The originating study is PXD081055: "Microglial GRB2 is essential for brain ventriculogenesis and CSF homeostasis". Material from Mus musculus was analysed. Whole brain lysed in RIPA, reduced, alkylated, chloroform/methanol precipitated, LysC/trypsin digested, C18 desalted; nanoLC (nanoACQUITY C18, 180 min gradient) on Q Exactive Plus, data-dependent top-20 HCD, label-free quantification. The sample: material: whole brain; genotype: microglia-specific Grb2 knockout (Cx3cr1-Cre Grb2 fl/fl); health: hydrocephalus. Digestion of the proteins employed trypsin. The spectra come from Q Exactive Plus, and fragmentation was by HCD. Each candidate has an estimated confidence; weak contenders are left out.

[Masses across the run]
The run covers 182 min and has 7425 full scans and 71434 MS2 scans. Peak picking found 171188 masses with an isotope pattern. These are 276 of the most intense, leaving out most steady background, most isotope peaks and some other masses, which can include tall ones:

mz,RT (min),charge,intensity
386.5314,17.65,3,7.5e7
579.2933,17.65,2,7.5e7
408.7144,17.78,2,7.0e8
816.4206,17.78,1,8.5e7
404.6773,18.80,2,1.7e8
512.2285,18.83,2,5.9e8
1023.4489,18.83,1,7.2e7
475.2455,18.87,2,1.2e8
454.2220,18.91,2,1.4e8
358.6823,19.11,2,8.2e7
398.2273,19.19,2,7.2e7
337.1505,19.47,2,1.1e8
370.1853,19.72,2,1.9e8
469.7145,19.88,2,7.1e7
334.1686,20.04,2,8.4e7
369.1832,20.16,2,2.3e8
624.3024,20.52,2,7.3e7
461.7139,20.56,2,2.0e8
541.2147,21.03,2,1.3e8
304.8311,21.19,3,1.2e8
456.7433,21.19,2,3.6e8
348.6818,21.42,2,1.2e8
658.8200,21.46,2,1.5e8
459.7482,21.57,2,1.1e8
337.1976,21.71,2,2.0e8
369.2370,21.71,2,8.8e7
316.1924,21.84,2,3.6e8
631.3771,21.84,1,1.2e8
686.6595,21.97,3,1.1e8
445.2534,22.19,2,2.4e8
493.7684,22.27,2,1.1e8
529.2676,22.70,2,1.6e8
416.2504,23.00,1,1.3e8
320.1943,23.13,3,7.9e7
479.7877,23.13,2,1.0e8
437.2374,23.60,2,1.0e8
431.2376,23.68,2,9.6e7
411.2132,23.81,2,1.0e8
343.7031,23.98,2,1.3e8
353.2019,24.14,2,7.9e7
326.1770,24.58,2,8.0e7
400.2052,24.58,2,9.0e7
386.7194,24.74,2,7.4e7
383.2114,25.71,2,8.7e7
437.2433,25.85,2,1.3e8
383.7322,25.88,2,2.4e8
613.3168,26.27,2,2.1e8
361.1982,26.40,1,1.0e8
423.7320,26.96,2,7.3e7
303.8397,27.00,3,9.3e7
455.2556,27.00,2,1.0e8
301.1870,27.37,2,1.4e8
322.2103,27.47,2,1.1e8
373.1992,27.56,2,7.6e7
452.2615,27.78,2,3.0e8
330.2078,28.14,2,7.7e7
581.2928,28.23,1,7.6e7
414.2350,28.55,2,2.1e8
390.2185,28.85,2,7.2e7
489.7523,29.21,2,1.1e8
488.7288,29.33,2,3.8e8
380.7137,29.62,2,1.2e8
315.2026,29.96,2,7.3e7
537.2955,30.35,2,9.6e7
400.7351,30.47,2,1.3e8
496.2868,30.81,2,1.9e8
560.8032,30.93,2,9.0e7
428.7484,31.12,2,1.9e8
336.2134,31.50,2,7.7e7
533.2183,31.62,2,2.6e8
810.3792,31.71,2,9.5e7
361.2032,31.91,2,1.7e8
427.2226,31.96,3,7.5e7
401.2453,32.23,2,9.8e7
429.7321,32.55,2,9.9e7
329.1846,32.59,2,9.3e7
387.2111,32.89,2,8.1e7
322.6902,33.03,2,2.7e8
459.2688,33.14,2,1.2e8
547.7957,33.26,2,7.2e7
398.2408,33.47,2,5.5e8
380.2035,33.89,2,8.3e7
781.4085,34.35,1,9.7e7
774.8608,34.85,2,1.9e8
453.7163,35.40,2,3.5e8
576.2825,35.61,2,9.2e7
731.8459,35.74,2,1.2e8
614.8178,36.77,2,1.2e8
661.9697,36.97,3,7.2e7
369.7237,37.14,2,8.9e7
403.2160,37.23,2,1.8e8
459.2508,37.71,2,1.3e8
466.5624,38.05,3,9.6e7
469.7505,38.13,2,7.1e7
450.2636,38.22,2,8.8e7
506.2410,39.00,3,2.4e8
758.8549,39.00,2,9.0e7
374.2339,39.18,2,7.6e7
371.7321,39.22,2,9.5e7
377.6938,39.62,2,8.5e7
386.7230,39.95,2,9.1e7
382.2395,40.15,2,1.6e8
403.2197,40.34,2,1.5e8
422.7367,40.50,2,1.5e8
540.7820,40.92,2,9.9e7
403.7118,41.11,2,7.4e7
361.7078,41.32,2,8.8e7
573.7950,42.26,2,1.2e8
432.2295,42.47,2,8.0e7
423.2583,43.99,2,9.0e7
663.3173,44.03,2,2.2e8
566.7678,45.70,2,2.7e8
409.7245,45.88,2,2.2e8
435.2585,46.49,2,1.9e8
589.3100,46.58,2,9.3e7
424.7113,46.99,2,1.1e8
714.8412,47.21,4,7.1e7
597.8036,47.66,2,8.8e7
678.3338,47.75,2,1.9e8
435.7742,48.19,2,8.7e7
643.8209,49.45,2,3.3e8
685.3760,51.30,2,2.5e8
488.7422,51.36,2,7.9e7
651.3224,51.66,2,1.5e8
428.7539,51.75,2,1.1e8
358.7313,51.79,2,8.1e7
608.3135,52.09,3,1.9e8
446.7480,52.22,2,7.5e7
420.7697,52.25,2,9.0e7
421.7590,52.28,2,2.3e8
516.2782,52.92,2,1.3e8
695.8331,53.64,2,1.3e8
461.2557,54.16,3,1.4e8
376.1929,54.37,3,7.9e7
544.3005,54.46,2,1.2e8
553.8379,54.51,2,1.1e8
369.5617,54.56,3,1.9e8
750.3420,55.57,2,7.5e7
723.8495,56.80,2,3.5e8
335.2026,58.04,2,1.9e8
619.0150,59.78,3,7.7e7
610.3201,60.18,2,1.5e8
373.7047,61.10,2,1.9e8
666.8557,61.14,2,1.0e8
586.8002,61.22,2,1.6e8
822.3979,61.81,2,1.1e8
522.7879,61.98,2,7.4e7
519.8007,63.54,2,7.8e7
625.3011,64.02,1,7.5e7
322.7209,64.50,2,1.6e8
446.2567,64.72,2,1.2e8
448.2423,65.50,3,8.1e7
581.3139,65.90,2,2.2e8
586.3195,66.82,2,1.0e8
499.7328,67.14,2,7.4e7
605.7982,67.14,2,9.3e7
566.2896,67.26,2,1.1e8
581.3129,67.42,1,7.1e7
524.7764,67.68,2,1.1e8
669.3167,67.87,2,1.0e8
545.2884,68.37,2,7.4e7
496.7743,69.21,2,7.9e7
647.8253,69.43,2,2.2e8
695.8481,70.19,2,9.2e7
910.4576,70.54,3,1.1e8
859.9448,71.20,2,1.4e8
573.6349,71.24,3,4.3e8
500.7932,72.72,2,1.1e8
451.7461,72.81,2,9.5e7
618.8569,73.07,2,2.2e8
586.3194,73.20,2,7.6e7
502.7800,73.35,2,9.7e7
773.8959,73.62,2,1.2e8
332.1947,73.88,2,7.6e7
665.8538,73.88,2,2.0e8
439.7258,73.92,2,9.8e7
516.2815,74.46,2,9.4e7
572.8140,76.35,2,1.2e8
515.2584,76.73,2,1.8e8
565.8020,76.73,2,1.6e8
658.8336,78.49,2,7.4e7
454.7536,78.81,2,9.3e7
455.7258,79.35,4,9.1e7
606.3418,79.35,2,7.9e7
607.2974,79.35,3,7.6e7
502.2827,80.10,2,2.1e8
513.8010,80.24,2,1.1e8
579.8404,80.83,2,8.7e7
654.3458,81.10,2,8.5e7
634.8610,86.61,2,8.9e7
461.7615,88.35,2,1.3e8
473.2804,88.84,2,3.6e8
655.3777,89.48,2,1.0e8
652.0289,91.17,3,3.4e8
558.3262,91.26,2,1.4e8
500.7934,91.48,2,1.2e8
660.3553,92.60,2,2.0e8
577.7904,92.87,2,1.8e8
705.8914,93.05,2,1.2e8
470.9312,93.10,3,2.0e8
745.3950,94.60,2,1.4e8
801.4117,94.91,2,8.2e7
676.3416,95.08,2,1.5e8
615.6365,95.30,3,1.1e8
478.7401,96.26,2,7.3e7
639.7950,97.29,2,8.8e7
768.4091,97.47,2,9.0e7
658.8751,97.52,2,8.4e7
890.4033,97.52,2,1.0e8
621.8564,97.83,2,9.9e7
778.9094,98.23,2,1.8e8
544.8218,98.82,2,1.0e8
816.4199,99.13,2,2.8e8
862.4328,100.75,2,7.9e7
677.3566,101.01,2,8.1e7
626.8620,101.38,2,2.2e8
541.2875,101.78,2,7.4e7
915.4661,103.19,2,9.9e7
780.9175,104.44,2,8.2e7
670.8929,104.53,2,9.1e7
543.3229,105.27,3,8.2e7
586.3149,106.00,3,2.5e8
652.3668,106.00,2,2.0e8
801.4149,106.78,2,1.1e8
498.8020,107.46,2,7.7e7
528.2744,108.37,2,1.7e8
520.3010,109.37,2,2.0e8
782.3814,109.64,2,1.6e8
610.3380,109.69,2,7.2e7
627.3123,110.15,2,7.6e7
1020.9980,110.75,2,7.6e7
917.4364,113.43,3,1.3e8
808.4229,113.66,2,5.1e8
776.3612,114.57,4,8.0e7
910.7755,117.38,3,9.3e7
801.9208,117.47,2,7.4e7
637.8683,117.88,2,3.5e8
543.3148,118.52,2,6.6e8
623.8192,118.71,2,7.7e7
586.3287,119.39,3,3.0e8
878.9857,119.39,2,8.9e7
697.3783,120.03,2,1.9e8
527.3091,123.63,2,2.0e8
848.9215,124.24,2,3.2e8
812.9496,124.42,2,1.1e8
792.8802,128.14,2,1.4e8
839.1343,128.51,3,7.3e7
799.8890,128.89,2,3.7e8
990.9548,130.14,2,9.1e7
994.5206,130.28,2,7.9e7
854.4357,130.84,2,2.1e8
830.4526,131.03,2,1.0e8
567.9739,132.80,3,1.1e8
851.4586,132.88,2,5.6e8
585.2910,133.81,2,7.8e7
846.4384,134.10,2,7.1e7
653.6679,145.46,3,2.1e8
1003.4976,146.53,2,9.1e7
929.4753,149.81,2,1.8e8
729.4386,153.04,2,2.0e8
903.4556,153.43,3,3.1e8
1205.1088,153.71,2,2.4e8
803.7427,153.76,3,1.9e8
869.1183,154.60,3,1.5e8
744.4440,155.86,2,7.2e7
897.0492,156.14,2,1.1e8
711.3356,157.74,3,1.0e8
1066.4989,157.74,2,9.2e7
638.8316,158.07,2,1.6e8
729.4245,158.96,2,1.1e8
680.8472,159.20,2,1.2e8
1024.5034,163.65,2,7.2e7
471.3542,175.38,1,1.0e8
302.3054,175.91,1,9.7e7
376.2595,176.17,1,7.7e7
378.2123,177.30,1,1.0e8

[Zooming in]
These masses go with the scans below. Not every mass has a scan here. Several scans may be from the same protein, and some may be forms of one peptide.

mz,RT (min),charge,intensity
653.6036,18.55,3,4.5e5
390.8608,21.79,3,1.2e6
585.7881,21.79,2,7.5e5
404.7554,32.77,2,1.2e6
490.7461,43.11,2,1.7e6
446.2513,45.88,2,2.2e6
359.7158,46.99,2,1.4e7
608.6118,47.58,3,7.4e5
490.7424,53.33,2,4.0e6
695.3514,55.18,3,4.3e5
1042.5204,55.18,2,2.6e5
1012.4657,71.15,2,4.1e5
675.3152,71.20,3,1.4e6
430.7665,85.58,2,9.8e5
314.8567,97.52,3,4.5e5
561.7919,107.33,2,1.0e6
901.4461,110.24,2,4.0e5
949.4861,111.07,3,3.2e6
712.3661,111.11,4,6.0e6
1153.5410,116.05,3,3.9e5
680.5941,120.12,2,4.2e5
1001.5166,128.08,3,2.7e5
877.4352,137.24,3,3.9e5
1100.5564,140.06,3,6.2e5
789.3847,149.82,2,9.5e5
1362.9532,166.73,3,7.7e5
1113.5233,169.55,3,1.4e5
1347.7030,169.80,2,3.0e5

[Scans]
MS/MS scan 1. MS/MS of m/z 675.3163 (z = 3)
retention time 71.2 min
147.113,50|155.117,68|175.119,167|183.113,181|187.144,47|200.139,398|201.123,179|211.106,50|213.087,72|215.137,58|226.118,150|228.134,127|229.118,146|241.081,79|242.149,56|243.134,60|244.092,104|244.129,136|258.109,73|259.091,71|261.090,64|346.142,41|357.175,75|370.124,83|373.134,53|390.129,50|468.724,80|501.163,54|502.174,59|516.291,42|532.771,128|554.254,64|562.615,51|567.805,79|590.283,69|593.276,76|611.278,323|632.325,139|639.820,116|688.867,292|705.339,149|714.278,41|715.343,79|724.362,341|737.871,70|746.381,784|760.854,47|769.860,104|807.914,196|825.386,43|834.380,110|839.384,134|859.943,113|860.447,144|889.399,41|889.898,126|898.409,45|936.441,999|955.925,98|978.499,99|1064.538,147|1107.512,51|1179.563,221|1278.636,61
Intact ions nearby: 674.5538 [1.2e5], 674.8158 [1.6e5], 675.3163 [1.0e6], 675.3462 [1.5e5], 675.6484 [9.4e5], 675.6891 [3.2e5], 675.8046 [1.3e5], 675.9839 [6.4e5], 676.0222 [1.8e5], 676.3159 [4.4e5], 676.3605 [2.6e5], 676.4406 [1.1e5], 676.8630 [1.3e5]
Labelled peaks: 936.441 (y(8)), 724.362 (y(6)), 611.278 (y(5)), 1179.563 (y(10)), 201.123 (a(2)), 175.119 (y(1)), 705.339 (y(12)++), 1064.538 (y(9)), 229.118 (b(2)), 244.129 (int. DK), 839.384 (y(7)), 532.771 (y(9)++), 889.898 (y(15)-NH3++), 639.820 (y(11)++), 834.380 (y(14)++), 244.092 (int. DQ), 769.860 (y(13)++), 955.925 (y(16)++), 468.724 (y(8)++), 241.081 (int. EE-H2O), 593.276 (b(10)++), 357.175 (b(3)), 258.109 (int. QE), 213.087 (int. PD), 259.091 (int. EE), 590.283 (y(10)++), 261.090 (int. EM), 554.254 (y(4)), 1278.636 (y(11)), 502.174 (int. DQEE), 373.134 (int. DQE), 390.129 (int. EEM), 211.106 (b(2)-H2O), 760.854 (y(13)-H2O++), 898.409 (y(15)++), 346.142 (int. MVD), 889.399 (y(15)-H2O++)
Candidate: LDQEEMVDKPDIGSYER
Probability correct: 99%
From: DmX-like protein 2 (Dmxl2, Q8BPN8)

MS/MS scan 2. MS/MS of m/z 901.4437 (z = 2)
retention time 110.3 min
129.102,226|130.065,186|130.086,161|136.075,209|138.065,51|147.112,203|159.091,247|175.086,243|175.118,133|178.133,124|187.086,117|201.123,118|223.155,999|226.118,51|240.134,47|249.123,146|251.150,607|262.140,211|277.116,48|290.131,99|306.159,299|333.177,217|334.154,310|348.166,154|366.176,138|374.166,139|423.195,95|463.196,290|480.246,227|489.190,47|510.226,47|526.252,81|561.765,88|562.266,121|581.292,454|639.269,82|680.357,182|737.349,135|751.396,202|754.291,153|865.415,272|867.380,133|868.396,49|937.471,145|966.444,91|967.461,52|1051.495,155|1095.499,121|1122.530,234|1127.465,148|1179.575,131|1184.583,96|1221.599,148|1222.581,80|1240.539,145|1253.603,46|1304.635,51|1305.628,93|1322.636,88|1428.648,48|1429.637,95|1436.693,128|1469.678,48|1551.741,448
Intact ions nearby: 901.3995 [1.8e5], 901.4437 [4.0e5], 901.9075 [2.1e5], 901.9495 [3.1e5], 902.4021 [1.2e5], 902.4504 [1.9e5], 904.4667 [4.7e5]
Labelled peaks: 223.155 (a(2)), 251.150 (b(2)), 581.292 (y(5)), 1551.741 (y(14)), 865.415 (b(8)), 159.091 (immonium W), 1122.530 (b(10)), 480.246 (y(4)), 129.102 (y(1)-H2O), 333.177 (y(3)), 262.140 (y(2)), 147.112 (y(1)), 751.396 (y(7)), 680.357 (y(6)), 130.086 (y(1)-NH3), 1051.495 (b(9)), 348.166 (b(3)-H2O), 1221.599 (b(11)), 249.123 (int. TF), 937.471 (y(8)), 366.176 (b(3)), 737.349 (b(7)), 1179.575 (y(10)), 1436.693 (y(13)), 562.266 (b(10)++ iso1), 201.123 (int. SL), 423.195 (b(4)), 1305.628 (b(12)-NH3), 561.765 (b(10)++), 1322.636 (b(12)), 526.252 (b(9)++), 1304.635 (b(12)-H2O), 510.226 (b(5))
Candidate: HIDGSLNQWAVTFADK
Probability correct: 99%
From: DmX-like protein 2 (Dmxl2, Q8BPN8)

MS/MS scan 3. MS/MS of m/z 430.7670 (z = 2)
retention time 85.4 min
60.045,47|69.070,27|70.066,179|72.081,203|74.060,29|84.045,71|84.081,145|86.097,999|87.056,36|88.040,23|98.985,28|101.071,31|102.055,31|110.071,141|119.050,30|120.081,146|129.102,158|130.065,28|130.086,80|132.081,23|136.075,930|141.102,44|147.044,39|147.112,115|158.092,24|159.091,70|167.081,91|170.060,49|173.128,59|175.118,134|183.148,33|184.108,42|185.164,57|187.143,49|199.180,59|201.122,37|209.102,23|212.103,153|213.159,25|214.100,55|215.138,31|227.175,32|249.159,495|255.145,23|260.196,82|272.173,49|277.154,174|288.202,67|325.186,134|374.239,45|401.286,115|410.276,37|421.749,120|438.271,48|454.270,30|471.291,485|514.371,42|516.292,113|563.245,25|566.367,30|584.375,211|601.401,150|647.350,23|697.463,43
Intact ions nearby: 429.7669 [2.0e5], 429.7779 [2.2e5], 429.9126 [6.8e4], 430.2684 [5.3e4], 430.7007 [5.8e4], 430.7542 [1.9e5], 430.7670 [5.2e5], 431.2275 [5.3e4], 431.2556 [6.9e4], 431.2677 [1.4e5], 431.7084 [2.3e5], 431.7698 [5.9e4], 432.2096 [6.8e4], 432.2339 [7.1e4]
Labelled peaks: 86.097 (immonium L/I), 136.075 (immonium Y), 249.159 (a(2)), 471.291 (y(4)), 584.375 (y(5)), 70.066 (immonium P), 277.154 (b(2)), 129.102 (y(1)-H2O), 212.103 (int. PN), 84.081 (immonium K-NH3), 325.186 (int. IPN), 147.112 (y(1)), 260.196 (y(2)), 130.086 (y(1)-NH3), 199.180 (int. LI-CO), 438.271 (int. LIPN), 374.239 (y(3)), 697.463 (y(6)), 184.108 (int. PN-CO), 87.056 (immonium N), 227.175 (int. LI), 454.270 (y(4)-NH3)
Candidate: YLIPNIK
Probability correct: 99%
From: DmX-like protein 2 (Dmxl2, Q8BPN8)

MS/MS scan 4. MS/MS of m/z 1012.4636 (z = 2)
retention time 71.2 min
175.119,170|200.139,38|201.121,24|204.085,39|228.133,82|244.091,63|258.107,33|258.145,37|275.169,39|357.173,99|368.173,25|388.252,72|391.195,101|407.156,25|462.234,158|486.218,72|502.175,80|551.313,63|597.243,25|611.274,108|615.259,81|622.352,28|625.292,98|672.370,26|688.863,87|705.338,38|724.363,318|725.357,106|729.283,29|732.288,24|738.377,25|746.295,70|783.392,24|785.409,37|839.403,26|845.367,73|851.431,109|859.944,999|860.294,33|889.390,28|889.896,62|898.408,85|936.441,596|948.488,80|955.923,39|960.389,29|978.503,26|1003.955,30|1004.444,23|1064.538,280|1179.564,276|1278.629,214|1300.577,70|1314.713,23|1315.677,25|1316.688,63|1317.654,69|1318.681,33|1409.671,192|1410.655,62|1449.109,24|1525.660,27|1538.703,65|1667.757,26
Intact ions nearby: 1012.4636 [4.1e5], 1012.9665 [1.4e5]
The same neutral mass as scan 1, in a different charge state and at about the same time. Recurring here: scan 1's y(6), y(8), y(9), y(10), y(11), y(12)++, y(15)++ and y(16)++.
Labelled peaks: 936.441 (y(8)), 724.363 (y(6)), 1064.538 (y(9)), 1179.564 (y(10)), 1278.629 (y(11)), 1409.671 (y(12)), 175.119 (y(1)), 611.274 (y(5)), 357.173 (b(3)), 898.408 (y(15)++), 615.259 (b(5)), 502.175 (int. DQEE), 845.367 (b(7)), 486.218 (b(4)), 1300.577 (b(11)), 746.295 (b(6)), 1538.703 (y(13)), 244.091 (int. DQ), 889.896 (y(15)-NH3++), 955.923 (y(16)++), 705.338 (y(12)++), 258.145 (int. IGS), 258.107 (int. QE), 1003.955 (precursor-NH3++), 729.283 (b(6)-NH3), 960.389 (b(8)), 1667.757 (y(14)), 597.243 (b(5)-H2O), 201.121 (a(2))
Candidate: LDQEEMVDKPDIGSYER
Probability correct: 99%
From: DmX-like protein 2 (Dmxl2, Q8BPN8)

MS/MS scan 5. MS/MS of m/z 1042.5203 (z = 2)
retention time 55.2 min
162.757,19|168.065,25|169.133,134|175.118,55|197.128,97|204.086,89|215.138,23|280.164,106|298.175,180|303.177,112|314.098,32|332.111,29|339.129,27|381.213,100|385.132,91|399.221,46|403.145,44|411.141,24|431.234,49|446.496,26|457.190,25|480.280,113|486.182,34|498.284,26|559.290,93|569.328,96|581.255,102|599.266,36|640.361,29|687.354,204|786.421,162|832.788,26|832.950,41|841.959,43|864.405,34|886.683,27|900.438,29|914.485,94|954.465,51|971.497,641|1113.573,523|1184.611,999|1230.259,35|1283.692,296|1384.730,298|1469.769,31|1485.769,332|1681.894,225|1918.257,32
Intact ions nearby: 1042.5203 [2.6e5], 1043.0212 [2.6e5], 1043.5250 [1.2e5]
Labelled peaks: 1184.611 (y(11)), 971.497 (y(8)), 1113.573 (y(10)), 1485.769 (y(14)), 1384.730 (y(13)), 1283.692 (y(12)), 1681.894 (y(16)), 687.354 (y(5)), 298.175 (int. PVT), 786.421 (y(6)), 169.133 (int. PV-CO), 303.177 (y(2)), 280.164 (int. PVT-H2O), 581.255 (b(6)-H2O), 197.128 (int. PV), 569.328 (int. PVTTVA), 914.485 (y(7)), 559.290 (y(4)), 385.132 (b(4)-H2O), 175.118 (y(1)), 954.465 (y(8)-NH3), 431.234 (y(3)), 399.221 (int. PVTT), 403.145 (b(4)), 832.950 (y(16)-NH3++), 599.266 (b(6)), 314.098 (b(3)-H2O), 332.111 (b(3)), 900.438 (b(9))
Candidate: EDSAPVTTVAAAGQVQQQQR
Probability correct: 99%
From: Protein phosphatase 1 regulatory subunit 14C (Ppp1r14c, Q8R4S0)

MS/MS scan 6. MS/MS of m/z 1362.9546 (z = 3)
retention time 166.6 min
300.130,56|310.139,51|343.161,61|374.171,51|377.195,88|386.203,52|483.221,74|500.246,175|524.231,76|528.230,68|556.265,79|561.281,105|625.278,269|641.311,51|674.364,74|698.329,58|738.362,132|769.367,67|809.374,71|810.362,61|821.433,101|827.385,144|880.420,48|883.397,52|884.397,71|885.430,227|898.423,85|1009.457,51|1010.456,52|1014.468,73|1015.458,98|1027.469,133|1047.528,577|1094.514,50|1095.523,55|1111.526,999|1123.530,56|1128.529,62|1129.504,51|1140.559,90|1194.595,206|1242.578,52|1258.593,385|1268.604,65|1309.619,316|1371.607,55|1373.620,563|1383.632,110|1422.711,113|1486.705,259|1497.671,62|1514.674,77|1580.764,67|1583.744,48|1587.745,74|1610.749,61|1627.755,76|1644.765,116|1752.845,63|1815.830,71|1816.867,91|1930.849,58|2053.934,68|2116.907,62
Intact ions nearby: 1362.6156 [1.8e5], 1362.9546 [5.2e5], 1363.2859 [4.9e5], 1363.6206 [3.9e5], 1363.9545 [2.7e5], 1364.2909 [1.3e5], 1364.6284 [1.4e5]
Labelled peaks: 1111.526 (y(9)), 1047.528 (y(9)-CH4SO), 1373.620 (y(11)), 1258.593 (y(10)), 1309.619 (y(11)-CH4SO), 625.278 (y(5)), 1486.705 (y(12)), 885.430 (y(7)), 1194.595 (y(10)-CH4SO), 500.246 (b(5)), 827.385 (b(8)), 1027.469 (b(10)), 738.362 (y(6)), 1644.765 (y(14)), 1422.711 (y(12)-CH4SO), 1383.632 (b(13)), 561.281 (y(5)-CH4SO), 821.433 (y(7)-CH4SO), 1140.559 (b(11)), 377.195 (y(3)), 898.423 (b(9)), 556.265 (y(9)++), 1514.674 (b(14)), 524.231 (y(4)), 1627.755 (b(15)), 1587.745 (y(13)), 483.221 (b(5)-NH3), 674.364 (y(6)-CH4SO), 1014.468 (y(8)), 1815.830 (y(16)), 809.374 (b(8)-H2O), 528.230 (int. PTEAE), 1580.764 (y(14)-CH4SO), 1268.604 (b(12)), 2116.907 (y(19)), 810.362 (b(8)-NH3), 1610.749 (b(15)-NH3), 343.161 (int. NEV), 1930.849 (y(17)), 1123.530 (b(11)-NH3), 300.130 (int. GQN), 1010.456 (b(10)-H2O iso1), 386.203 (b(4)), 641.311 (int. PTEAEL), 1009.457 (b(10)-H2O), 374.171 (int. FPE), 880.420 (b(9)-H2O)
Candidate: SLGQNPTEAELQDMINEVDADGNGTIDFPEFLTM[+15.9949]MAR with an M+1 precursor
Probability correct: 90%
From: Calmodulin-1 (Calm1, P0DP26)

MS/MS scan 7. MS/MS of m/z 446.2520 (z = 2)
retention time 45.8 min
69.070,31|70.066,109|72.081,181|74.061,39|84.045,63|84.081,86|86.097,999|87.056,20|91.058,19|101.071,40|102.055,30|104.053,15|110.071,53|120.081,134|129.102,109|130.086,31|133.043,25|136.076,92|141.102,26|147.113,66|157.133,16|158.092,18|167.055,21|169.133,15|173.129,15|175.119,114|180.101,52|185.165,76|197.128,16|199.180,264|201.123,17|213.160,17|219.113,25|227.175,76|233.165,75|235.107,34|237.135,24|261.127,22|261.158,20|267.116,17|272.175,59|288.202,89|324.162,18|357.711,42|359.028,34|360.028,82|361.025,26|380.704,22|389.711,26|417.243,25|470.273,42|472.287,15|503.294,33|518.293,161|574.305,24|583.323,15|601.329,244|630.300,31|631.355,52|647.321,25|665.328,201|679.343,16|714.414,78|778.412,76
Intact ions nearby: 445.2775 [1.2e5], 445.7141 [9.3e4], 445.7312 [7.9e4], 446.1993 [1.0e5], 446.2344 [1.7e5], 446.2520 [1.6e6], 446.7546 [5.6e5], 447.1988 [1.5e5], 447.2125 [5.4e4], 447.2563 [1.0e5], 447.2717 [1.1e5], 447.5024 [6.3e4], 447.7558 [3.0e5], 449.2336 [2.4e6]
Labelled peaks: 86.097 (immonium L/I), 199.180 (a(2)), 601.329 (y(5)-CH4SO), 665.328 (y(5)), 518.293 (y(4)), 175.119 (y(1)), 288.202 (y(2)), 714.414 (y(6)-CH4SO), 227.175 (b(2)), 778.412 (y(6)), 84.045 (immonium E-H2O), 357.711 (y(6)-CH4SO++), 74.061 (immonium T), 102.055 (immonium E), 389.711 (y(6)++), 647.321 (y(5)-H2O), 417.243 (y(3)), 380.704 (y(6)-H2O++), 261.127 (int. LM[+15.9949]), 324.162 (y(5)-H2O++), 158.092 (y(1)-NH3), 104.053 (immonium M)
Candidate: ILM[+15.9949]TELR
Probability correct: 99%
From: DmX-like protein 2 (Dmxl2, Q8BPN8)

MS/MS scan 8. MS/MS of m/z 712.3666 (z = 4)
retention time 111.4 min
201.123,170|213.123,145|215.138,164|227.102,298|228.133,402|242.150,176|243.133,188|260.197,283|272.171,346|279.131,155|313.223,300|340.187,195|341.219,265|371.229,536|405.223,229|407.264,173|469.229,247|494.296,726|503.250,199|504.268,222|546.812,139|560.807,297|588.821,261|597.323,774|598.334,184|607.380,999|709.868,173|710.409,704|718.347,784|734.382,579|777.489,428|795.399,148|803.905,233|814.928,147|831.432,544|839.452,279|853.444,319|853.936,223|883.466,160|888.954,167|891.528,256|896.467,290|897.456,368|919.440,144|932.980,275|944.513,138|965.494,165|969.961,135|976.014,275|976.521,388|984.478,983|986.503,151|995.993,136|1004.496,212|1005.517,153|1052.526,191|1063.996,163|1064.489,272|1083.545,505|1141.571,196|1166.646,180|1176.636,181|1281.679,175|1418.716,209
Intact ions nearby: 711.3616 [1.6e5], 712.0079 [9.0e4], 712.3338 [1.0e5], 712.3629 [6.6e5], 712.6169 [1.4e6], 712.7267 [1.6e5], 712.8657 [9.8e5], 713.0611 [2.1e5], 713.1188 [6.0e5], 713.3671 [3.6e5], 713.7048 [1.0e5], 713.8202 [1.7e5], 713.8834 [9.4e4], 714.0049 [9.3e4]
Labelled peaks: 607.380 (y(5)), 597.323 (b(5)), 494.296 (y(4)), 710.409 (b(6)), 371.229 (b(3)), 777.489 (y(7)), 853.444 (y(16)++), 227.102 (int. EP), 896.467 (b(8)), 260.197 (y(2)), 839.452 (b(7)), 1064.489 (b(21)++ iso1), 891.528 (y(8)), 469.229 (int. IEPE), 803.905 (y(15)++), 1004.496 (y(20)++), 1418.716 (y(13)), 1141.571 (b(11)), 340.187 (int. IEP), 1052.526 (b(10)-H2O), 243.133 (int. IE), 1166.646 (y(11)), 1281.679 (y(12)), 407.264 (y(3)), 709.868 (y(13)++), 201.123 (int. VT), 888.954 (y(17)++), 965.494 (b(9)-H2O), 215.138 (int. IE-CO), 1063.996 (b(21)++), 795.399 (y(15)-NH3++), 919.440 (b(18)-NH3++), 995.993 (y(20)-NH3++), 969.961 (b(19)-NH3++)
Candidate: KIEPELEGSSAVTSHDSSTNGLISFIK
Probability correct: 99%
From: Glucose-6-phosphate isomerase (Gpi, P06745)

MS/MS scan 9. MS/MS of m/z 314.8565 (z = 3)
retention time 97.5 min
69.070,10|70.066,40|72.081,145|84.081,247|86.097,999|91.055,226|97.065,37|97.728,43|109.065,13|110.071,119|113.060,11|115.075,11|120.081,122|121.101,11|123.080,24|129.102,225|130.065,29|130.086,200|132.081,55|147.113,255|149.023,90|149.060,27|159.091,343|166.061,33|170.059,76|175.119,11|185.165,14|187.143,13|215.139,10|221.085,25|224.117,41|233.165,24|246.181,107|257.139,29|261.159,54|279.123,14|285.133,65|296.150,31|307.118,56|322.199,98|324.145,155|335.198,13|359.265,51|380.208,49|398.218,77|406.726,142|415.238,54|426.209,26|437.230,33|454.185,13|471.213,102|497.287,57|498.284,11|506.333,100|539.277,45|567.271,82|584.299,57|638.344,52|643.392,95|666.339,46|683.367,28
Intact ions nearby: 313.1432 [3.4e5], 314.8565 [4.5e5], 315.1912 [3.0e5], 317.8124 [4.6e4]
Labelled peaks: 86.097 (immonium L/I), 159.091 (immonium W), 147.113 (y(1)), 84.081 (immonium K-NH3), 129.102 (y(1)-H2O), 130.086 (y(1)-NH3), 324.145 (int. WH), 72.081 (immonium V), 406.726 (y(6)-NH3++), 120.081 (immonium F), 110.071 (immonium H), 246.181 (y(2)), 471.213 (int. WHF), 506.333 (y(4)), 322.199 (y(5)++), 643.392 (y(5)), 398.218 (int. HFL), 285.133 (int. HF), 497.287 (int. HFLV), 584.299 (b(4)), 261.159 (int. FL), 415.238 (y(6)++), 359.265 (y(3)), 437.230 (b(3)), 296.150 (int. WH-CO), 257.139 (int. HF-CO), 233.165 (int. FL-CO)
Candidate: LWHFLVK
Probability correct: 99%
From: DmX-like protein 2 (Dmxl2, Q8BPN8)

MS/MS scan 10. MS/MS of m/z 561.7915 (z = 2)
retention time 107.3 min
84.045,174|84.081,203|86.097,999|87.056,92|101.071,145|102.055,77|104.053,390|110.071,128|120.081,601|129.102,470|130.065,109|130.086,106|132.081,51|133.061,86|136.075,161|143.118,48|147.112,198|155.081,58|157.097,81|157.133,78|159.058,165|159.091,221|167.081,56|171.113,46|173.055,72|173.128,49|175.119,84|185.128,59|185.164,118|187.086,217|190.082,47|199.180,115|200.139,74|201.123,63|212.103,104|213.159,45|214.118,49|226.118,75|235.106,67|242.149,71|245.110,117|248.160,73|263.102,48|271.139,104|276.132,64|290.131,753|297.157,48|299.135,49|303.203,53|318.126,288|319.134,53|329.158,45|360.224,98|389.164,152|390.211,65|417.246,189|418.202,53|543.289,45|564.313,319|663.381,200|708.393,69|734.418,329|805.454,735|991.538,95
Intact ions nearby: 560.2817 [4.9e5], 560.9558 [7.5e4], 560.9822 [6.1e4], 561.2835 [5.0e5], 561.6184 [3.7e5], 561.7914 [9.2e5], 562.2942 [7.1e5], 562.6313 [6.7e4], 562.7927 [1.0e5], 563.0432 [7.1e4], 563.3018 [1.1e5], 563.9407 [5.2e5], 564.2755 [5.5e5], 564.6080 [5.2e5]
Labelled peaks: 290.131 (a(2)), 805.454 (y(9)), 120.081 (immonium F), 129.102 (y(1)-H2O), 104.053 (immonium M), 734.418 (y(8)), 564.313 (y(6)), 318.126 (b(2)), 159.091 (immonium W), 84.081 (immonium K-NH3), 663.381 (y(7)), 147.112 (y(1)), 417.246 (y(5)), 389.164 (b(3)), 130.086 (y(1)-NH3), 271.139 (int. GGGV), 360.224 (y(4)), 991.538 (y(10)), 157.097 (int. GV), 242.149 (int. AAV), 303.203 (y(3)), 214.118 (int. GGV), 143.118 (int. AV-CO), 171.113 (int. AV), 329.158 (int. WAA)
Candidate: MWAAVFGGGVK
Probability correct: 99%
From: DmX-like protein 2 (Dmxl2, Q8BPN8)

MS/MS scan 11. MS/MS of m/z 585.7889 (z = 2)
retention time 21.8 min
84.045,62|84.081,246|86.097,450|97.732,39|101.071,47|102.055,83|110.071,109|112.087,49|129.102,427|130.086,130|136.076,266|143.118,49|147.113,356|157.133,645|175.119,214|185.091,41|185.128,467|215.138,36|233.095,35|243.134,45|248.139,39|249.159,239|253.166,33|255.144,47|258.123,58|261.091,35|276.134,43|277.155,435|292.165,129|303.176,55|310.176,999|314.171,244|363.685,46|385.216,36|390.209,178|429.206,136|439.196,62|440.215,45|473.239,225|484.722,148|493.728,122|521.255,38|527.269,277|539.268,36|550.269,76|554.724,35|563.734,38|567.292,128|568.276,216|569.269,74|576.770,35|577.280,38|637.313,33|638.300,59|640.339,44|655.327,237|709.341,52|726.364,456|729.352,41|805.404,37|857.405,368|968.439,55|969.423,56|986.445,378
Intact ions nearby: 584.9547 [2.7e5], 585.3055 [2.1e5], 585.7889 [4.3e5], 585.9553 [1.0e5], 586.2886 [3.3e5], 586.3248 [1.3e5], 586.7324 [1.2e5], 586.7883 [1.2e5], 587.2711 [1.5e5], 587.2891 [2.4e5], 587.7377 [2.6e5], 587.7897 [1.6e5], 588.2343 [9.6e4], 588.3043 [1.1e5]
Labelled peaks: 157.133 (a(2)), 185.128 (b(2)), 726.364 (y(6)), 86.097 (immonium L/I), 986.445 (y(8)), 857.405 (y(7)), 527.269 (y(4)), 314.171 (b(3)), 655.327 (y(5)), 175.119 (y(1)), 390.209 (y(3)), 484.722 (y(8)-H2O++), 429.206 (y(7)++), 493.728 (y(8)++), 110.071 (immonium H), 102.055 (immonium E), 550.269 (y(9)++), 84.045 (immonium E-H2O), 638.300 (y(5)-NH3), 969.423 (y(8)-NH3), 303.176 (y(2)), 968.439 (y(8)-H2O), 709.341 (y(6)-NH3), 112.087 (immonium R-NH3), 101.071 (immonium Q), 363.685 (y(6)++), 243.134 (int. LE), 577.280 (precursor-NH3++), 215.138 (int. LE-CO), 233.095 (int. EM-CO), 261.091 (int. EM), 637.313 (y(5)-H2O)
Candidate: ALEMAQHSQR
Probability correct: 99%
From: Serine/threonine-protein kinase BRSK1 (Brsk1, Q5RJI5)

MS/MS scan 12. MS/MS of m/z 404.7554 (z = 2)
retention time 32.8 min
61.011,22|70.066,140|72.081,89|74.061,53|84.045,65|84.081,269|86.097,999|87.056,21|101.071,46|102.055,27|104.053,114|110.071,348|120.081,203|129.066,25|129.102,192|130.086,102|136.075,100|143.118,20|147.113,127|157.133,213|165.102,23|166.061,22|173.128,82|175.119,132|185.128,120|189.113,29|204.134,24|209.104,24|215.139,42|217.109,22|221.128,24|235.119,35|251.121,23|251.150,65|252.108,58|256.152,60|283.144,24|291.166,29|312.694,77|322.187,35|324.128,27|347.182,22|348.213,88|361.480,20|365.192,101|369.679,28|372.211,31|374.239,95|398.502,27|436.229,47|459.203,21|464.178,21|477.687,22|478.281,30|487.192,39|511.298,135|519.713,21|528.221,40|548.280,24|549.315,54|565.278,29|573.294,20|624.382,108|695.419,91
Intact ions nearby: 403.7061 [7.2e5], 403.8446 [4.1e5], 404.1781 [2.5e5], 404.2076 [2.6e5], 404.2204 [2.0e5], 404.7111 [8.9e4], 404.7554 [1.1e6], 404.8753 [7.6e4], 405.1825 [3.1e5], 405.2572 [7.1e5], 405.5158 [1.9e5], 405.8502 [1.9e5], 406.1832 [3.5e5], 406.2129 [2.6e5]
Labelled peaks: 86.097 (immonium L/I), 110.071 (immonium H), 84.081 (immonium K-NH3), 157.133 (a(2)), 129.102 (y(1)-H2O), 511.298 (y(4)), 147.113 (y(1)), 185.128 (b(2)), 624.382 (y(5)), 130.086 (y(1)-NH3), 365.192 (int. LHN), 374.239 (y(3)), 695.419 (y(6)), 348.213 (y(6)++), 312.694 (y(5)++), 251.150 (int. LH), 256.152 (y(4)++), 252.108 (int. HN), 549.315 (b(5)), 436.229 (int. ALHN), 322.187 (int. ALH), 87.056 (immonium N)
Candidate: LALHNIK
Probability correct: 99%
From: DmX-like protein 2 (Dmxl2, Q8BPN8)

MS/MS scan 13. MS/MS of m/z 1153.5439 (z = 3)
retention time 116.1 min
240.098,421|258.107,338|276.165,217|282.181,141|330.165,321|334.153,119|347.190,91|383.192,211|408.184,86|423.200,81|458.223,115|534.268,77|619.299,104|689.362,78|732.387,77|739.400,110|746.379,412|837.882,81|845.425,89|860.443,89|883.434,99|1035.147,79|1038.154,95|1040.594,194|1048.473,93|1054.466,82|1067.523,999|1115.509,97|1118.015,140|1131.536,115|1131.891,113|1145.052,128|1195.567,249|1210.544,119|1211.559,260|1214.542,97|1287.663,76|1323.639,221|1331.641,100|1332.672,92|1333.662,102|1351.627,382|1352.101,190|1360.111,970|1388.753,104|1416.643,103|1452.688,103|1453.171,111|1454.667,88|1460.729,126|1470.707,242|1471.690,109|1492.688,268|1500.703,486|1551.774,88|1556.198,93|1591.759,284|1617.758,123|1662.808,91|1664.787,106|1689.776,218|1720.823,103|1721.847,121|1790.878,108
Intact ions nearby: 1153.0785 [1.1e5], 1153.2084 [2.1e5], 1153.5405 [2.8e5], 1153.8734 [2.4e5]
Labelled peaks: 1067.523 (y(10)), 1360.111 (y(24)++), 1500.703 (y(27)++), 240.098 (int. EQ-H2O), 746.379 (y(7)), 258.107 (int. EQ), 330.165 (b(3)), 1195.567 (y(11)), 1470.707 (y(13)), 1323.639 (y(12)), 276.165 (y(2)), 282.181 (int. PAL), 1617.758 (y(14)), 1210.544 (y(21)++), 458.223 (b(4)), 739.400 (b(7)), 1664.787 (b(15)-H2O), 1416.643 (y(25)++), 1452.688 (y(13)-H2O), 883.434 (y(8)), 1556.198 (y(28)-NH3++), 423.200 (int. FFQ), 689.362 (y(6)), 534.268 (y(10)++)
Candidate: SIEQPALPSDWSEQNSAFFQQPSHGGNLETR with an M+1 precursor
Probability correct: 90%
From: Glutamate receptor-interacting protein 1 (Grip1, Q925T6)

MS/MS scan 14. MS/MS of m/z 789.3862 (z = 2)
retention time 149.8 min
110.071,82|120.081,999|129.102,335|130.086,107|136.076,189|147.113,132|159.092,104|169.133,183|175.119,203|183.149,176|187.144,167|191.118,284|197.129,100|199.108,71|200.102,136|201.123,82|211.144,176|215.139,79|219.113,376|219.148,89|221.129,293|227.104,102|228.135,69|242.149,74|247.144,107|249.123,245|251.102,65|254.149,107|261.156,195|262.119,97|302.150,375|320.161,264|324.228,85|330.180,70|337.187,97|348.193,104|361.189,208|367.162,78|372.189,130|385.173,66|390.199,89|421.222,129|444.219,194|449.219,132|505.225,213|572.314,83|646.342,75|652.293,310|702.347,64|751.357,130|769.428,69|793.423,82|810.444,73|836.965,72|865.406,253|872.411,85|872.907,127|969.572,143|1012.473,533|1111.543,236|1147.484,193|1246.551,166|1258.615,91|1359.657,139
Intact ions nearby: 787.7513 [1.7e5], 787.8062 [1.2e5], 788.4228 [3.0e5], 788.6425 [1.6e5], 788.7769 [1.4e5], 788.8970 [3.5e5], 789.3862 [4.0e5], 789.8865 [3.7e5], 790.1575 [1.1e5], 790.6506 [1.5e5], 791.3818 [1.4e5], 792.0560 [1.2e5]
Labelled peaks: 120.081 (immonium F), 1012.473 (y(8)), 219.113 (b(2)), 302.150 (b(3)-H2O), 129.102 (y(1)-H2O), 652.293 (y(5)), 221.129 (int. TF-CO), 191.118 (a(2)), 320.161 (b(3)), 865.406 (y(7)), 249.123 (int. TF), 1111.543 (y(9)), 505.225 (y(4)), 361.189 (int. VFN), 261.156 (y(2)), 1359.657 (y(11)), 147.113 (y(1)), 449.219 (b(4)-H2O), 751.357 (y(6)), 372.189 (y(3)-H2O), 247.144 (int. FV), 130.086 (y(1)-NH3), 348.193 (int. TFV), 262.119 (int. FN), 1258.615 (y(10)), 390.199 (y(3)), 219.148 (int. FV-CO), 330.180 (int. TFV-H2O)
Candidate: FATFVFNVFDENK
Probability correct: 99%
From: Neuronal calcium sensor 1 (Ncs1, Q8BNY6)

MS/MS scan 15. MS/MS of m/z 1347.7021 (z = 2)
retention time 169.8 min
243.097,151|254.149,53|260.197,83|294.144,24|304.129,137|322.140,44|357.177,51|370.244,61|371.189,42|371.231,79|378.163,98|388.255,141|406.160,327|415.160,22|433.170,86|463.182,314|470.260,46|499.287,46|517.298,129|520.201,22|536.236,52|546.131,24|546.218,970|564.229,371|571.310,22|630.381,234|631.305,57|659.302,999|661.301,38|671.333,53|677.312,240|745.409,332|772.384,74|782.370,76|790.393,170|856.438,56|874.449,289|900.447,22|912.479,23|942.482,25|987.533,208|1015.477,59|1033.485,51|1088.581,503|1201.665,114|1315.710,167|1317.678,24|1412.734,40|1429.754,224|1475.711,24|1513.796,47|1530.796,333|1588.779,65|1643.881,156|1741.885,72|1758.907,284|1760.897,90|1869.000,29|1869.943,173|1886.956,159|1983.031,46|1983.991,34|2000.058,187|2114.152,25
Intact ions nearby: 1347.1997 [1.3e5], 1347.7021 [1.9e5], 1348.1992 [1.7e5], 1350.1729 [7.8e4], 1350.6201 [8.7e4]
Labelled peaks: none
Candidate: unidentified

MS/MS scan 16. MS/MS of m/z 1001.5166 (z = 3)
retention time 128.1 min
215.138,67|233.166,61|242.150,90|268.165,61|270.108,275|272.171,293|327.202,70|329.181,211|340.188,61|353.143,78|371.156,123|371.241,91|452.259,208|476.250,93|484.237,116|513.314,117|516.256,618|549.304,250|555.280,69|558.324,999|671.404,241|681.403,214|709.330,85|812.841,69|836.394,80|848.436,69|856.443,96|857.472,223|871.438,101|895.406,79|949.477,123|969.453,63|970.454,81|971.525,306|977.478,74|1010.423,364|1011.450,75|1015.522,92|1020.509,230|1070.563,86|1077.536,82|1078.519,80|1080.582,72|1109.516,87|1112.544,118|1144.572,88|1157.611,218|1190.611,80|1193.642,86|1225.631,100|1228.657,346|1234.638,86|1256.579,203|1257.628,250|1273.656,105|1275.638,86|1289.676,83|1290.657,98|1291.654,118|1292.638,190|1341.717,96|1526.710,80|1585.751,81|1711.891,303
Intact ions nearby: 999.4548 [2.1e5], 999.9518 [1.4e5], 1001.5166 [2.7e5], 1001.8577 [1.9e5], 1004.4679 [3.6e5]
Labelled peaks: 1228.657 (y(12)), 971.525 (y(9)), 1711.891 (y(17)), 270.108 (int. PGD), 1020.509 (b(10)), 857.472 (y(8)), 1157.611 (y(11)), 949.477 (b(9)), 371.156 (int. TPGD), 1291.654 (b(13)), 484.237 (int. PGDTI), 1273.656 (b(13)-H2O), 856.443 (y(17)++), 242.150 (int. LAG), 1077.536 (b(11)), 836.394 (b(8)), 1190.611 (b(12)), 327.202 (int. LNV)
Candidate: VHESSPAQLAGLTPGDTIASVNGLNVEGIR
Probability correct: 90%
From: General receptor for phosphoinositides 1-associated scaffold protein (Tamalin, Q9JJA9)

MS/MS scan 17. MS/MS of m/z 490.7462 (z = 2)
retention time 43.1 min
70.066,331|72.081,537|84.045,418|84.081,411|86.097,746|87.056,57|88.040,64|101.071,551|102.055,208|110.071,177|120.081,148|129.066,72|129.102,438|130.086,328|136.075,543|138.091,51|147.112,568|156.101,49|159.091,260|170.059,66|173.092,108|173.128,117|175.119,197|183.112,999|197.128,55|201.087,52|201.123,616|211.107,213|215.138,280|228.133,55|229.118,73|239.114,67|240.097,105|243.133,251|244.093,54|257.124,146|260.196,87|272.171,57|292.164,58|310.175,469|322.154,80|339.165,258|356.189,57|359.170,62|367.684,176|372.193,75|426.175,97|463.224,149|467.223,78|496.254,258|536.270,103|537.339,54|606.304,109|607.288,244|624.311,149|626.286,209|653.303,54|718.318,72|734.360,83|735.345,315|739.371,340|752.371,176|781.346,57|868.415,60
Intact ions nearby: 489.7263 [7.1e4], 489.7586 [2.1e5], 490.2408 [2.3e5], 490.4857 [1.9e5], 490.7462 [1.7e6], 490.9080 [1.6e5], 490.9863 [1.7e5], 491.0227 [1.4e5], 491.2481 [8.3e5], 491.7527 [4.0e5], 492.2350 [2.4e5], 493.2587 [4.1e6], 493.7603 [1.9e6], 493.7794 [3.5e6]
Labelled peaks: 201.123 (a(2)), 147.112 (y(1)), 101.071 (immonium Q), 136.075 (immonium Y), 72.081 (immonium V), 310.175 (y(2)), 129.102 (y(1)-H2O), 84.045 (immonium E-H2O), 84.081 (immonium K-NH3), 130.086 (y(1)-NH3), 735.345 (y(5)-NH3), 159.091 (immonium W), 496.254 (y(3)), 339.165 (b(3)-H2O), 607.288 (y(4)-NH3), 211.107 (b(2)-H2O), 102.055 (a(1)), 752.371 (y(5)), 624.311 (y(4)), 606.304 (y(4)-H2O), 467.223 (b(4)-H2O), 229.118 (b(2)), 292.164 (y(2)-H2O), 653.303 (b(5)-H2O)
Candidate: EVQQWYK
Probability correct: 99%
From: Neuronal calcium sensor 1 (Ncs1, Q8BNY6)

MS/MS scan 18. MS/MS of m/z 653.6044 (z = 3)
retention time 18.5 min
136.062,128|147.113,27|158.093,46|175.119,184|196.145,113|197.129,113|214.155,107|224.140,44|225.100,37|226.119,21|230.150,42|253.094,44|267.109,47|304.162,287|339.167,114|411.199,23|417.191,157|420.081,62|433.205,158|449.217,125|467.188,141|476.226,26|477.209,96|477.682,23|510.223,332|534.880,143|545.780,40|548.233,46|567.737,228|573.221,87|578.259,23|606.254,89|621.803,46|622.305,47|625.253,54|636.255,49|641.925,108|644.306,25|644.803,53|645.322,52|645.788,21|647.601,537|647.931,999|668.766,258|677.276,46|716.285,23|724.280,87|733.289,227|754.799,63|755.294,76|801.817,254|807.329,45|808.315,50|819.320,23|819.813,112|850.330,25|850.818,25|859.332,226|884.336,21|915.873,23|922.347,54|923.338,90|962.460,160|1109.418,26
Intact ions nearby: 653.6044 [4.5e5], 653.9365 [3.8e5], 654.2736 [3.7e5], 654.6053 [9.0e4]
Labelled peaks: 647.931 (precursor-NH3+++), 647.601 (precursor-H2O+++), 510.223 (y(8)++), 304.162 (y(2)), 668.766 (y(11)++), 801.817 (y(13)++), 567.737 (y(9)++), 733.289 (y(12)++), 859.332 (y(14)++), 175.119 (y(1)), 433.205 (y(3)), 417.191 (y(6)++), 534.880 (y(13)+++), 339.167 (b(3)-H2O), 819.813 (b(14)-NH3++), 214.155 (a(2)), 477.209 (b(4)-NH3), 923.338 (b(8)-NH3), 606.254 (b(5)-NH3), 573.221 (y(14)+++), 724.280 (y(12)-H2O++), 755.294 (b(13)-NH3++), 754.799 (b(13)-H2O++), 625.253 (y(10)++), 922.347 (b(8)-H2O), 808.315 (b(7)-NH3), 267.109 (int. HE), 158.093 (y(1)-NH3), 677.276 (y(5)), 548.233 (y(4)), 807.329 (b(7)-H2O), 253.094 (int. DH), 224.140 (b(2)-H2O), 225.100 (int. DH-CO), 476.226 (b(4)-H2O), 850.330 (y(14)-H2O++), 850.818 (y(14)-NH3++), 819.320 (b(14)-H2O++), 915.873 (y(15)++), 884.336 (b(15)-NH3++)
Candidate: QLDHESDDADREDEER
Probability correct: 99%
From: DmX-like protein 2 (Dmxl2, Q8BPN8)

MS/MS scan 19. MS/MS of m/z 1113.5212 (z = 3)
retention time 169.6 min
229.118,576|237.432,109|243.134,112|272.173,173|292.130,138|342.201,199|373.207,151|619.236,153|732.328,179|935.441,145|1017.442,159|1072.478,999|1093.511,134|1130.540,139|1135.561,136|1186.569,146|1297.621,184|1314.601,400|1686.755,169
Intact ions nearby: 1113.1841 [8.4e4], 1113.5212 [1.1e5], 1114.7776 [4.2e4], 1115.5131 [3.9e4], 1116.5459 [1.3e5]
Labelled peaks: 1072.478 (y(9)), 229.118 (y(4)-NH3++), 1314.601 (y(11)), 342.201 (int. LDI), 732.328 (b(6)), 1686.755 (y(15)), 1017.442 (b(9)), 619.236 (b(5)), 373.207 (y(3)), 1130.540 (b(10)), 292.130 (int. YQ), 243.134 (int. EL)
Candidate: NEM[+15.9949]LDIVDAIYQMVGN[+0.9840]TVELPEEENTPEK with an M+1 precursor
Probability correct: 60%
Close rivals: NEM[+15.9949]LDIVDAIYQMVGNTVELPEEENTPEK with an M+2 precursor [30%]
The extra dalton could be deamidation or an isotope peak.
From: Neuronal calcium sensor 1 (Ncs1, Q8BNY6)

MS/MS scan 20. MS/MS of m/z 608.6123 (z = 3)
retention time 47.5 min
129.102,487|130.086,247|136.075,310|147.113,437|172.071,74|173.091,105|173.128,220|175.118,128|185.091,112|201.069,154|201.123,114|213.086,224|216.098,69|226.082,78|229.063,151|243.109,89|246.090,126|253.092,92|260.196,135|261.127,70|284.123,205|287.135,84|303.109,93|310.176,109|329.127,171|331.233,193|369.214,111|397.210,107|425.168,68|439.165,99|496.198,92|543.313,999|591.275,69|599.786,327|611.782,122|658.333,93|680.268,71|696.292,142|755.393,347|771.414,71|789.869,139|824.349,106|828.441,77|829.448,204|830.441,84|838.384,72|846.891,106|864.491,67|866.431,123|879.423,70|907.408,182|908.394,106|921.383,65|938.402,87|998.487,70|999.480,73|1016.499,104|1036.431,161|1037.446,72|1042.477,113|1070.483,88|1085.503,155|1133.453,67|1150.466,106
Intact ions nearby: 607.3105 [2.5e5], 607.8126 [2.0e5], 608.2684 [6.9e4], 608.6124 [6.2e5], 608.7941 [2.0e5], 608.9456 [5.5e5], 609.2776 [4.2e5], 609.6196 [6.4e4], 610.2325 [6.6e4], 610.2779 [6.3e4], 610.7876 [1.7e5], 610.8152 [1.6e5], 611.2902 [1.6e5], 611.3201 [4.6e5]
Labelled peaks: 543.313 (y(5)), 129.102 (y(1)-H2O), 147.113 (y(1)), 755.393 (y(7)), 130.086 (y(1)-NH3), 284.123 (int. PDA), 331.233 (y(3)), 1085.503 (y(10)), 229.063 (b(2)-NH3), 789.869 (y(15)++), 260.196 (y(2)), 246.090 (b(2)), 866.431 (y(8)-NH3), 611.782 (y(11)++), 397.210 (int. PDAI), 846.891 (y(16)++), 303.109 (b(3)), 658.333 (y(6)), 243.109 (int. NGA), 838.384 (y(16)-NH3++), 998.487 (y(9)), 425.168 (int. PDPD)
Candidate: MNGALDHSDQPDPDAIK
Probability correct: 99%
From: CUGBP Elav-like family member 2 (Celf2, Q9Z0H4)

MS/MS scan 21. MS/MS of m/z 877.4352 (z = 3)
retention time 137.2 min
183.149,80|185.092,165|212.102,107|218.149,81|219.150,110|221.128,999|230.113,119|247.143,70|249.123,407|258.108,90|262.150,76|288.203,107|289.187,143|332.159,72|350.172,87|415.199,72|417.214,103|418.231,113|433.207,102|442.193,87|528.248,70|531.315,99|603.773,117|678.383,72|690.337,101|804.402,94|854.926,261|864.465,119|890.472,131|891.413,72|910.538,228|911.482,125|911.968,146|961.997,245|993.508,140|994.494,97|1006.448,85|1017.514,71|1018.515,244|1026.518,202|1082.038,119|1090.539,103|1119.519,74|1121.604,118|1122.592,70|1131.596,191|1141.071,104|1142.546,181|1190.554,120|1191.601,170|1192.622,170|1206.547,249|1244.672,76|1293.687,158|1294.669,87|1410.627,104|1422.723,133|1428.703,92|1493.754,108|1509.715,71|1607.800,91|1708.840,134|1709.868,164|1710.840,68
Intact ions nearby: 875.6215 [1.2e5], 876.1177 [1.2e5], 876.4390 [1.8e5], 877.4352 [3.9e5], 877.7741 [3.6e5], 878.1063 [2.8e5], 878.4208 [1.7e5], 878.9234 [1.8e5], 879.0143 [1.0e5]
Labelled peaks: 221.128 (a(2)), 249.123 (b(2)), 854.926 (y(15)++), 961.997 (y(17)++), 1026.518 (y(18)++), 1192.622 (y(10)), 1191.601 (y(21)++), 1293.687 (y(11)), 289.187 (y(3)), 993.508 (y(8)), 1708.840 (y(15)), 1422.723 (y(12)), 911.482 (y(16)++), 1190.554 (b(11)-H2O), 1082.038 (y(19)-NH3++), 230.113 (int. TQ), 864.465 (y(7)), 1121.604 (y(9)), 418.231 (y(4)), 1493.754 (y(13)), 212.102 (int. TQ-H2O), 1141.071 (y(20)++), 1090.539 (y(19)++), 433.207 (b(4)-H2O), 531.315 (y(5)), 804.402 (y(14)++), 1607.800 (y(14)), 258.108 (int. QE), 350.172 (b(3)), 218.149 (y(2)), 1119.519 (b(10)-H2O), 678.383 (y(6)), 332.159 (b(3)-H2O), 1509.715 (b(14)), 1017.514 (y(18)-H2O++)
Candidate: TFTTQETITNAETAKEWFLEAAK
Probability correct: 99%
From: Glucose-6-phosphate isomerase (Gpi, P06745)

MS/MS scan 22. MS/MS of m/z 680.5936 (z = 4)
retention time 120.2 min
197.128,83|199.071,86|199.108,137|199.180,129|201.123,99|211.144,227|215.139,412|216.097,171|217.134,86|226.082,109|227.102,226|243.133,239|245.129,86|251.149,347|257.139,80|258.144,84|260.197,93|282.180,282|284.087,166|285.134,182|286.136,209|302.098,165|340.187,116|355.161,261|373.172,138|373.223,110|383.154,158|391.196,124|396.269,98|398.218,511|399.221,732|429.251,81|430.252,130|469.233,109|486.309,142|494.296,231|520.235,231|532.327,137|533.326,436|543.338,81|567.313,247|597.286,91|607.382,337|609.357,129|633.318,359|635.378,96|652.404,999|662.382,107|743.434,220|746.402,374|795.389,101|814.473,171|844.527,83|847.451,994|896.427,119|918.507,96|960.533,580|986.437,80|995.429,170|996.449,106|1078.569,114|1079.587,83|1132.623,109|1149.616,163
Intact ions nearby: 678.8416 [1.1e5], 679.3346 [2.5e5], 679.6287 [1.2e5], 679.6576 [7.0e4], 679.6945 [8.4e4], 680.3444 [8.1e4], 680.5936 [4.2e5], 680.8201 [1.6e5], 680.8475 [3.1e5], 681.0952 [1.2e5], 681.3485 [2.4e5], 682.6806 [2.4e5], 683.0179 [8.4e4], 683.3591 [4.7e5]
Labelled peaks: 215.139 (a(2)), 607.382 (y(5)), 243.133 (b(2)), 494.296 (y(4)), 1149.616 (y(11)-NH3), 340.187 (b(3)), 469.233 (b(4)), 795.389 (y(15)-NH3++), 260.197 (y(2))
Candidate: IEPELEGSSAVTSHDSSTNGLISFIK with an M+1 precursor
Probability correct: 55%
Close rivals: something unlisted [45%]
From: Glucose-6-phosphate isomerase (Gpi, P06745), if the peptide is right

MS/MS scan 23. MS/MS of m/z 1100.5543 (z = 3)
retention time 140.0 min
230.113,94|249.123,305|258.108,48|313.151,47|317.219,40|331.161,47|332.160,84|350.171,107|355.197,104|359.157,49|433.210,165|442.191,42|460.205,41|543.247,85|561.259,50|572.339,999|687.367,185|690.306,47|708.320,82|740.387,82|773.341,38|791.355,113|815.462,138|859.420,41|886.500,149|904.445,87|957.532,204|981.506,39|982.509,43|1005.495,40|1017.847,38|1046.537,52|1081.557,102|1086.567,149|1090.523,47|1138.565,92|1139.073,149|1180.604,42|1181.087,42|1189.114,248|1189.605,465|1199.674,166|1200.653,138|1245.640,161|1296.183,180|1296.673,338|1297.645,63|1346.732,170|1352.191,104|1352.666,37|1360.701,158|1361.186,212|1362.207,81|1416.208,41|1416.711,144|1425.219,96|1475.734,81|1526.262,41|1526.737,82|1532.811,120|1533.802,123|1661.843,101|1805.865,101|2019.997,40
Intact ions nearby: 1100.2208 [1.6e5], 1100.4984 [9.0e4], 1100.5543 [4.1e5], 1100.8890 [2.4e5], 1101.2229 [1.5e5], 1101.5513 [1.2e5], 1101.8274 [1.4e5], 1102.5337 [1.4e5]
Against scan 21, this peptide measures about 669.36 Da heavier. Shared peaks include scan 21's b(2) and b(3). Moved by the same mass, divided by the ion's charge: that scan's y(14)++ to 1139.073 (y(21)++ here), y(15)++ to 1189.605 (y(22)++ here), y(17)++ to 1296.673 (y(24)++ here), y(18)++ to 1361.186 (y(25)++ here), y(19)++ to 1425.219 (y(26)++ here).
Labelled peaks: 572.339 (y(6)), 1189.605 (y(22)++), 1296.673 (y(24)++), 249.123 (b(2)), 1361.186 (y(25)++), 957.532 (y(10)), 687.367 (y(7)), 1346.732 (y(13)), 1199.674 (y(12)), 433.210 (b(4)-H2O), 886.500 (y(9)), 1086.567 (y(11)), 1139.073 (y(21)++), 1416.711 (y(26)-NH3++), 815.462 (y(8)), 1533.802 (y(14) iso1), 1532.811 (y(14)), 791.355 (b(7)-H2O), 350.171 (b(3)), 1352.191 (y(25)-H2O++), 355.197 (int. PSAV), 1081.557 (y(20)++), 1661.843 (y(15)), 1425.219 (y(26)++), 230.113 (int. TQ), 904.445 (b(8)-H2O), 332.160 (b(3)-H2O), 708.320 (b(6)), 1475.734 (y(27)++), 561.259 (b(5)-H2O), 359.157 (int. TQE), 258.108 (int. QE), 313.151 (int. TTQ-H2O), 331.161 (int. TTQ), 690.306 (b(6)-H2O), 1180.604 (y(22)-H2O++), 1181.087 (y(22)-NH3++), 1526.262 (y(28)++), 1416.208 (y(26)-H2O++), 460.205 (int. TTQE), 317.219 (y(3)), 1005.495 (b(9)-H2O), 1017.847 (y(28)+++), 1352.666 (y(25)-NH3++)
Candidate: TFTTQETITN[+0.9840]AETAKEWFLEAAKDPSAVAK
Probability correct: 85%
Close rivals: TFTTQETITNAETAKEWFLEAAKDPSAVAK with an M+1 precursor [5%]
The extra dalton could be deamidation or an isotope peak.
From: Glucose-6-phosphate isomerase (Gpi, P06745)

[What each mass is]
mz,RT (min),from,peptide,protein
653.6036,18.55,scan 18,QLDHESDDADREDEER,Dmxl2
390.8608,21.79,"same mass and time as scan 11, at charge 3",ALEMAQHSQR,Brsk1
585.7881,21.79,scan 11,ALEMAQHSQR,Brsk1
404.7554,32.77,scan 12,LALHNIK,Dmxl2
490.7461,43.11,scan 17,EVQQWYK,Ncs1
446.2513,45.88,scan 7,ILM[+15.9949]TELR,Dmxl2
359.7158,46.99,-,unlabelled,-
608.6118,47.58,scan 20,MNGALDHSDQPDPDAIK,Celf2
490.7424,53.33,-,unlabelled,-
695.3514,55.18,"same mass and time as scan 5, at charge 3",EDSAPVTTVAAAGQVQQQQR,Ppp1r14c
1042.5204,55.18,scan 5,EDSAPVTTVAAAGQVQQQQR,Ppp1r14c
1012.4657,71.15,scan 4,LDQEEMVDKPDIGSYER,Dmxl2
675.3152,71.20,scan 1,LDQEEMVDKPDIGSYER,Dmxl2
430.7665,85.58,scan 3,YLIPNIK,Dmxl2
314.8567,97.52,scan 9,LWHFLVK,Dmxl2
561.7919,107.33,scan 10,MWAAVFGGGVK,Dmxl2
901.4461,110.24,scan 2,HIDGSLNQWAVTFADK,Dmxl2
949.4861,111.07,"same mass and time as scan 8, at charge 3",KIEPELEGSSAVTSHDSSTNGLISFIK,Gpi
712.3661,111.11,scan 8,KIEPELEGSSAVTSHDSSTNGLISFIK,Gpi
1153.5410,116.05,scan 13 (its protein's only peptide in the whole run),SIEQPALPSDWSEQNSAFFQQPSHGGNLETR with an M+1 precursor,Grip1 (rests on one peptide)
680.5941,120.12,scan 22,IEPELEGSSAVTSHDSSTNGLISFIK with an M+1 precursor (uncertain),"Gpi, if the peptide is right"
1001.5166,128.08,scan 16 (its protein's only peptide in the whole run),VHESSPAQLAGLTPGDTIASVNGLNVEGIR,Tamalin (rests on one peptide)
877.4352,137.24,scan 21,TFTTQETITNAETAKEWFLEAAK,Gpi
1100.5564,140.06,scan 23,TFTTQETITN[+0.9840]AETAKEWFLEAAKDPSAVAK,Gpi
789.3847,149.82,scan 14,FATFVFNVFDENK,Ncs1
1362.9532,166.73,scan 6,SLGQNPTEAELQDMINEVDADGNGTIDFPEFLTM[+15.9949]MAR with an M+1 precursor,Calm1
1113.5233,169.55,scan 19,NEM[+15.9949]LDIVDAIYQMVGN[+0.9840]TVELPEEENTPEK with an M+1 precursor (uncertain),Ncs1
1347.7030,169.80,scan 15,unlabelled,-

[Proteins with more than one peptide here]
- Scans 1, 2, 3, 4, 7, 9, 10, 12 and 18: 8 peptides of DmX-like protein 2 (Dmxl2, Q8BPN8). These scans cover residues 418-433, 615-630, 1161-1167, 2045-2051, 2105-2121, 2375-2385, 2513-2519 and 2610-2616 of its 3032 residues.
- Scans 8, 21 and 23: 3 peptides of Glucose-6-phosphate isomerase (Gpi, P06745). These scans cover residues 212-241 and 524-550 of its 558 residues. Scan 22 may belong here too.
- Scans 14, 17 and 19: 3 peptides of Neuronal calcium sensor 1 (Ncs1, Q8BNY6). These scans cover residues 26-32, 64-76 and 119-147 of its 190 residues.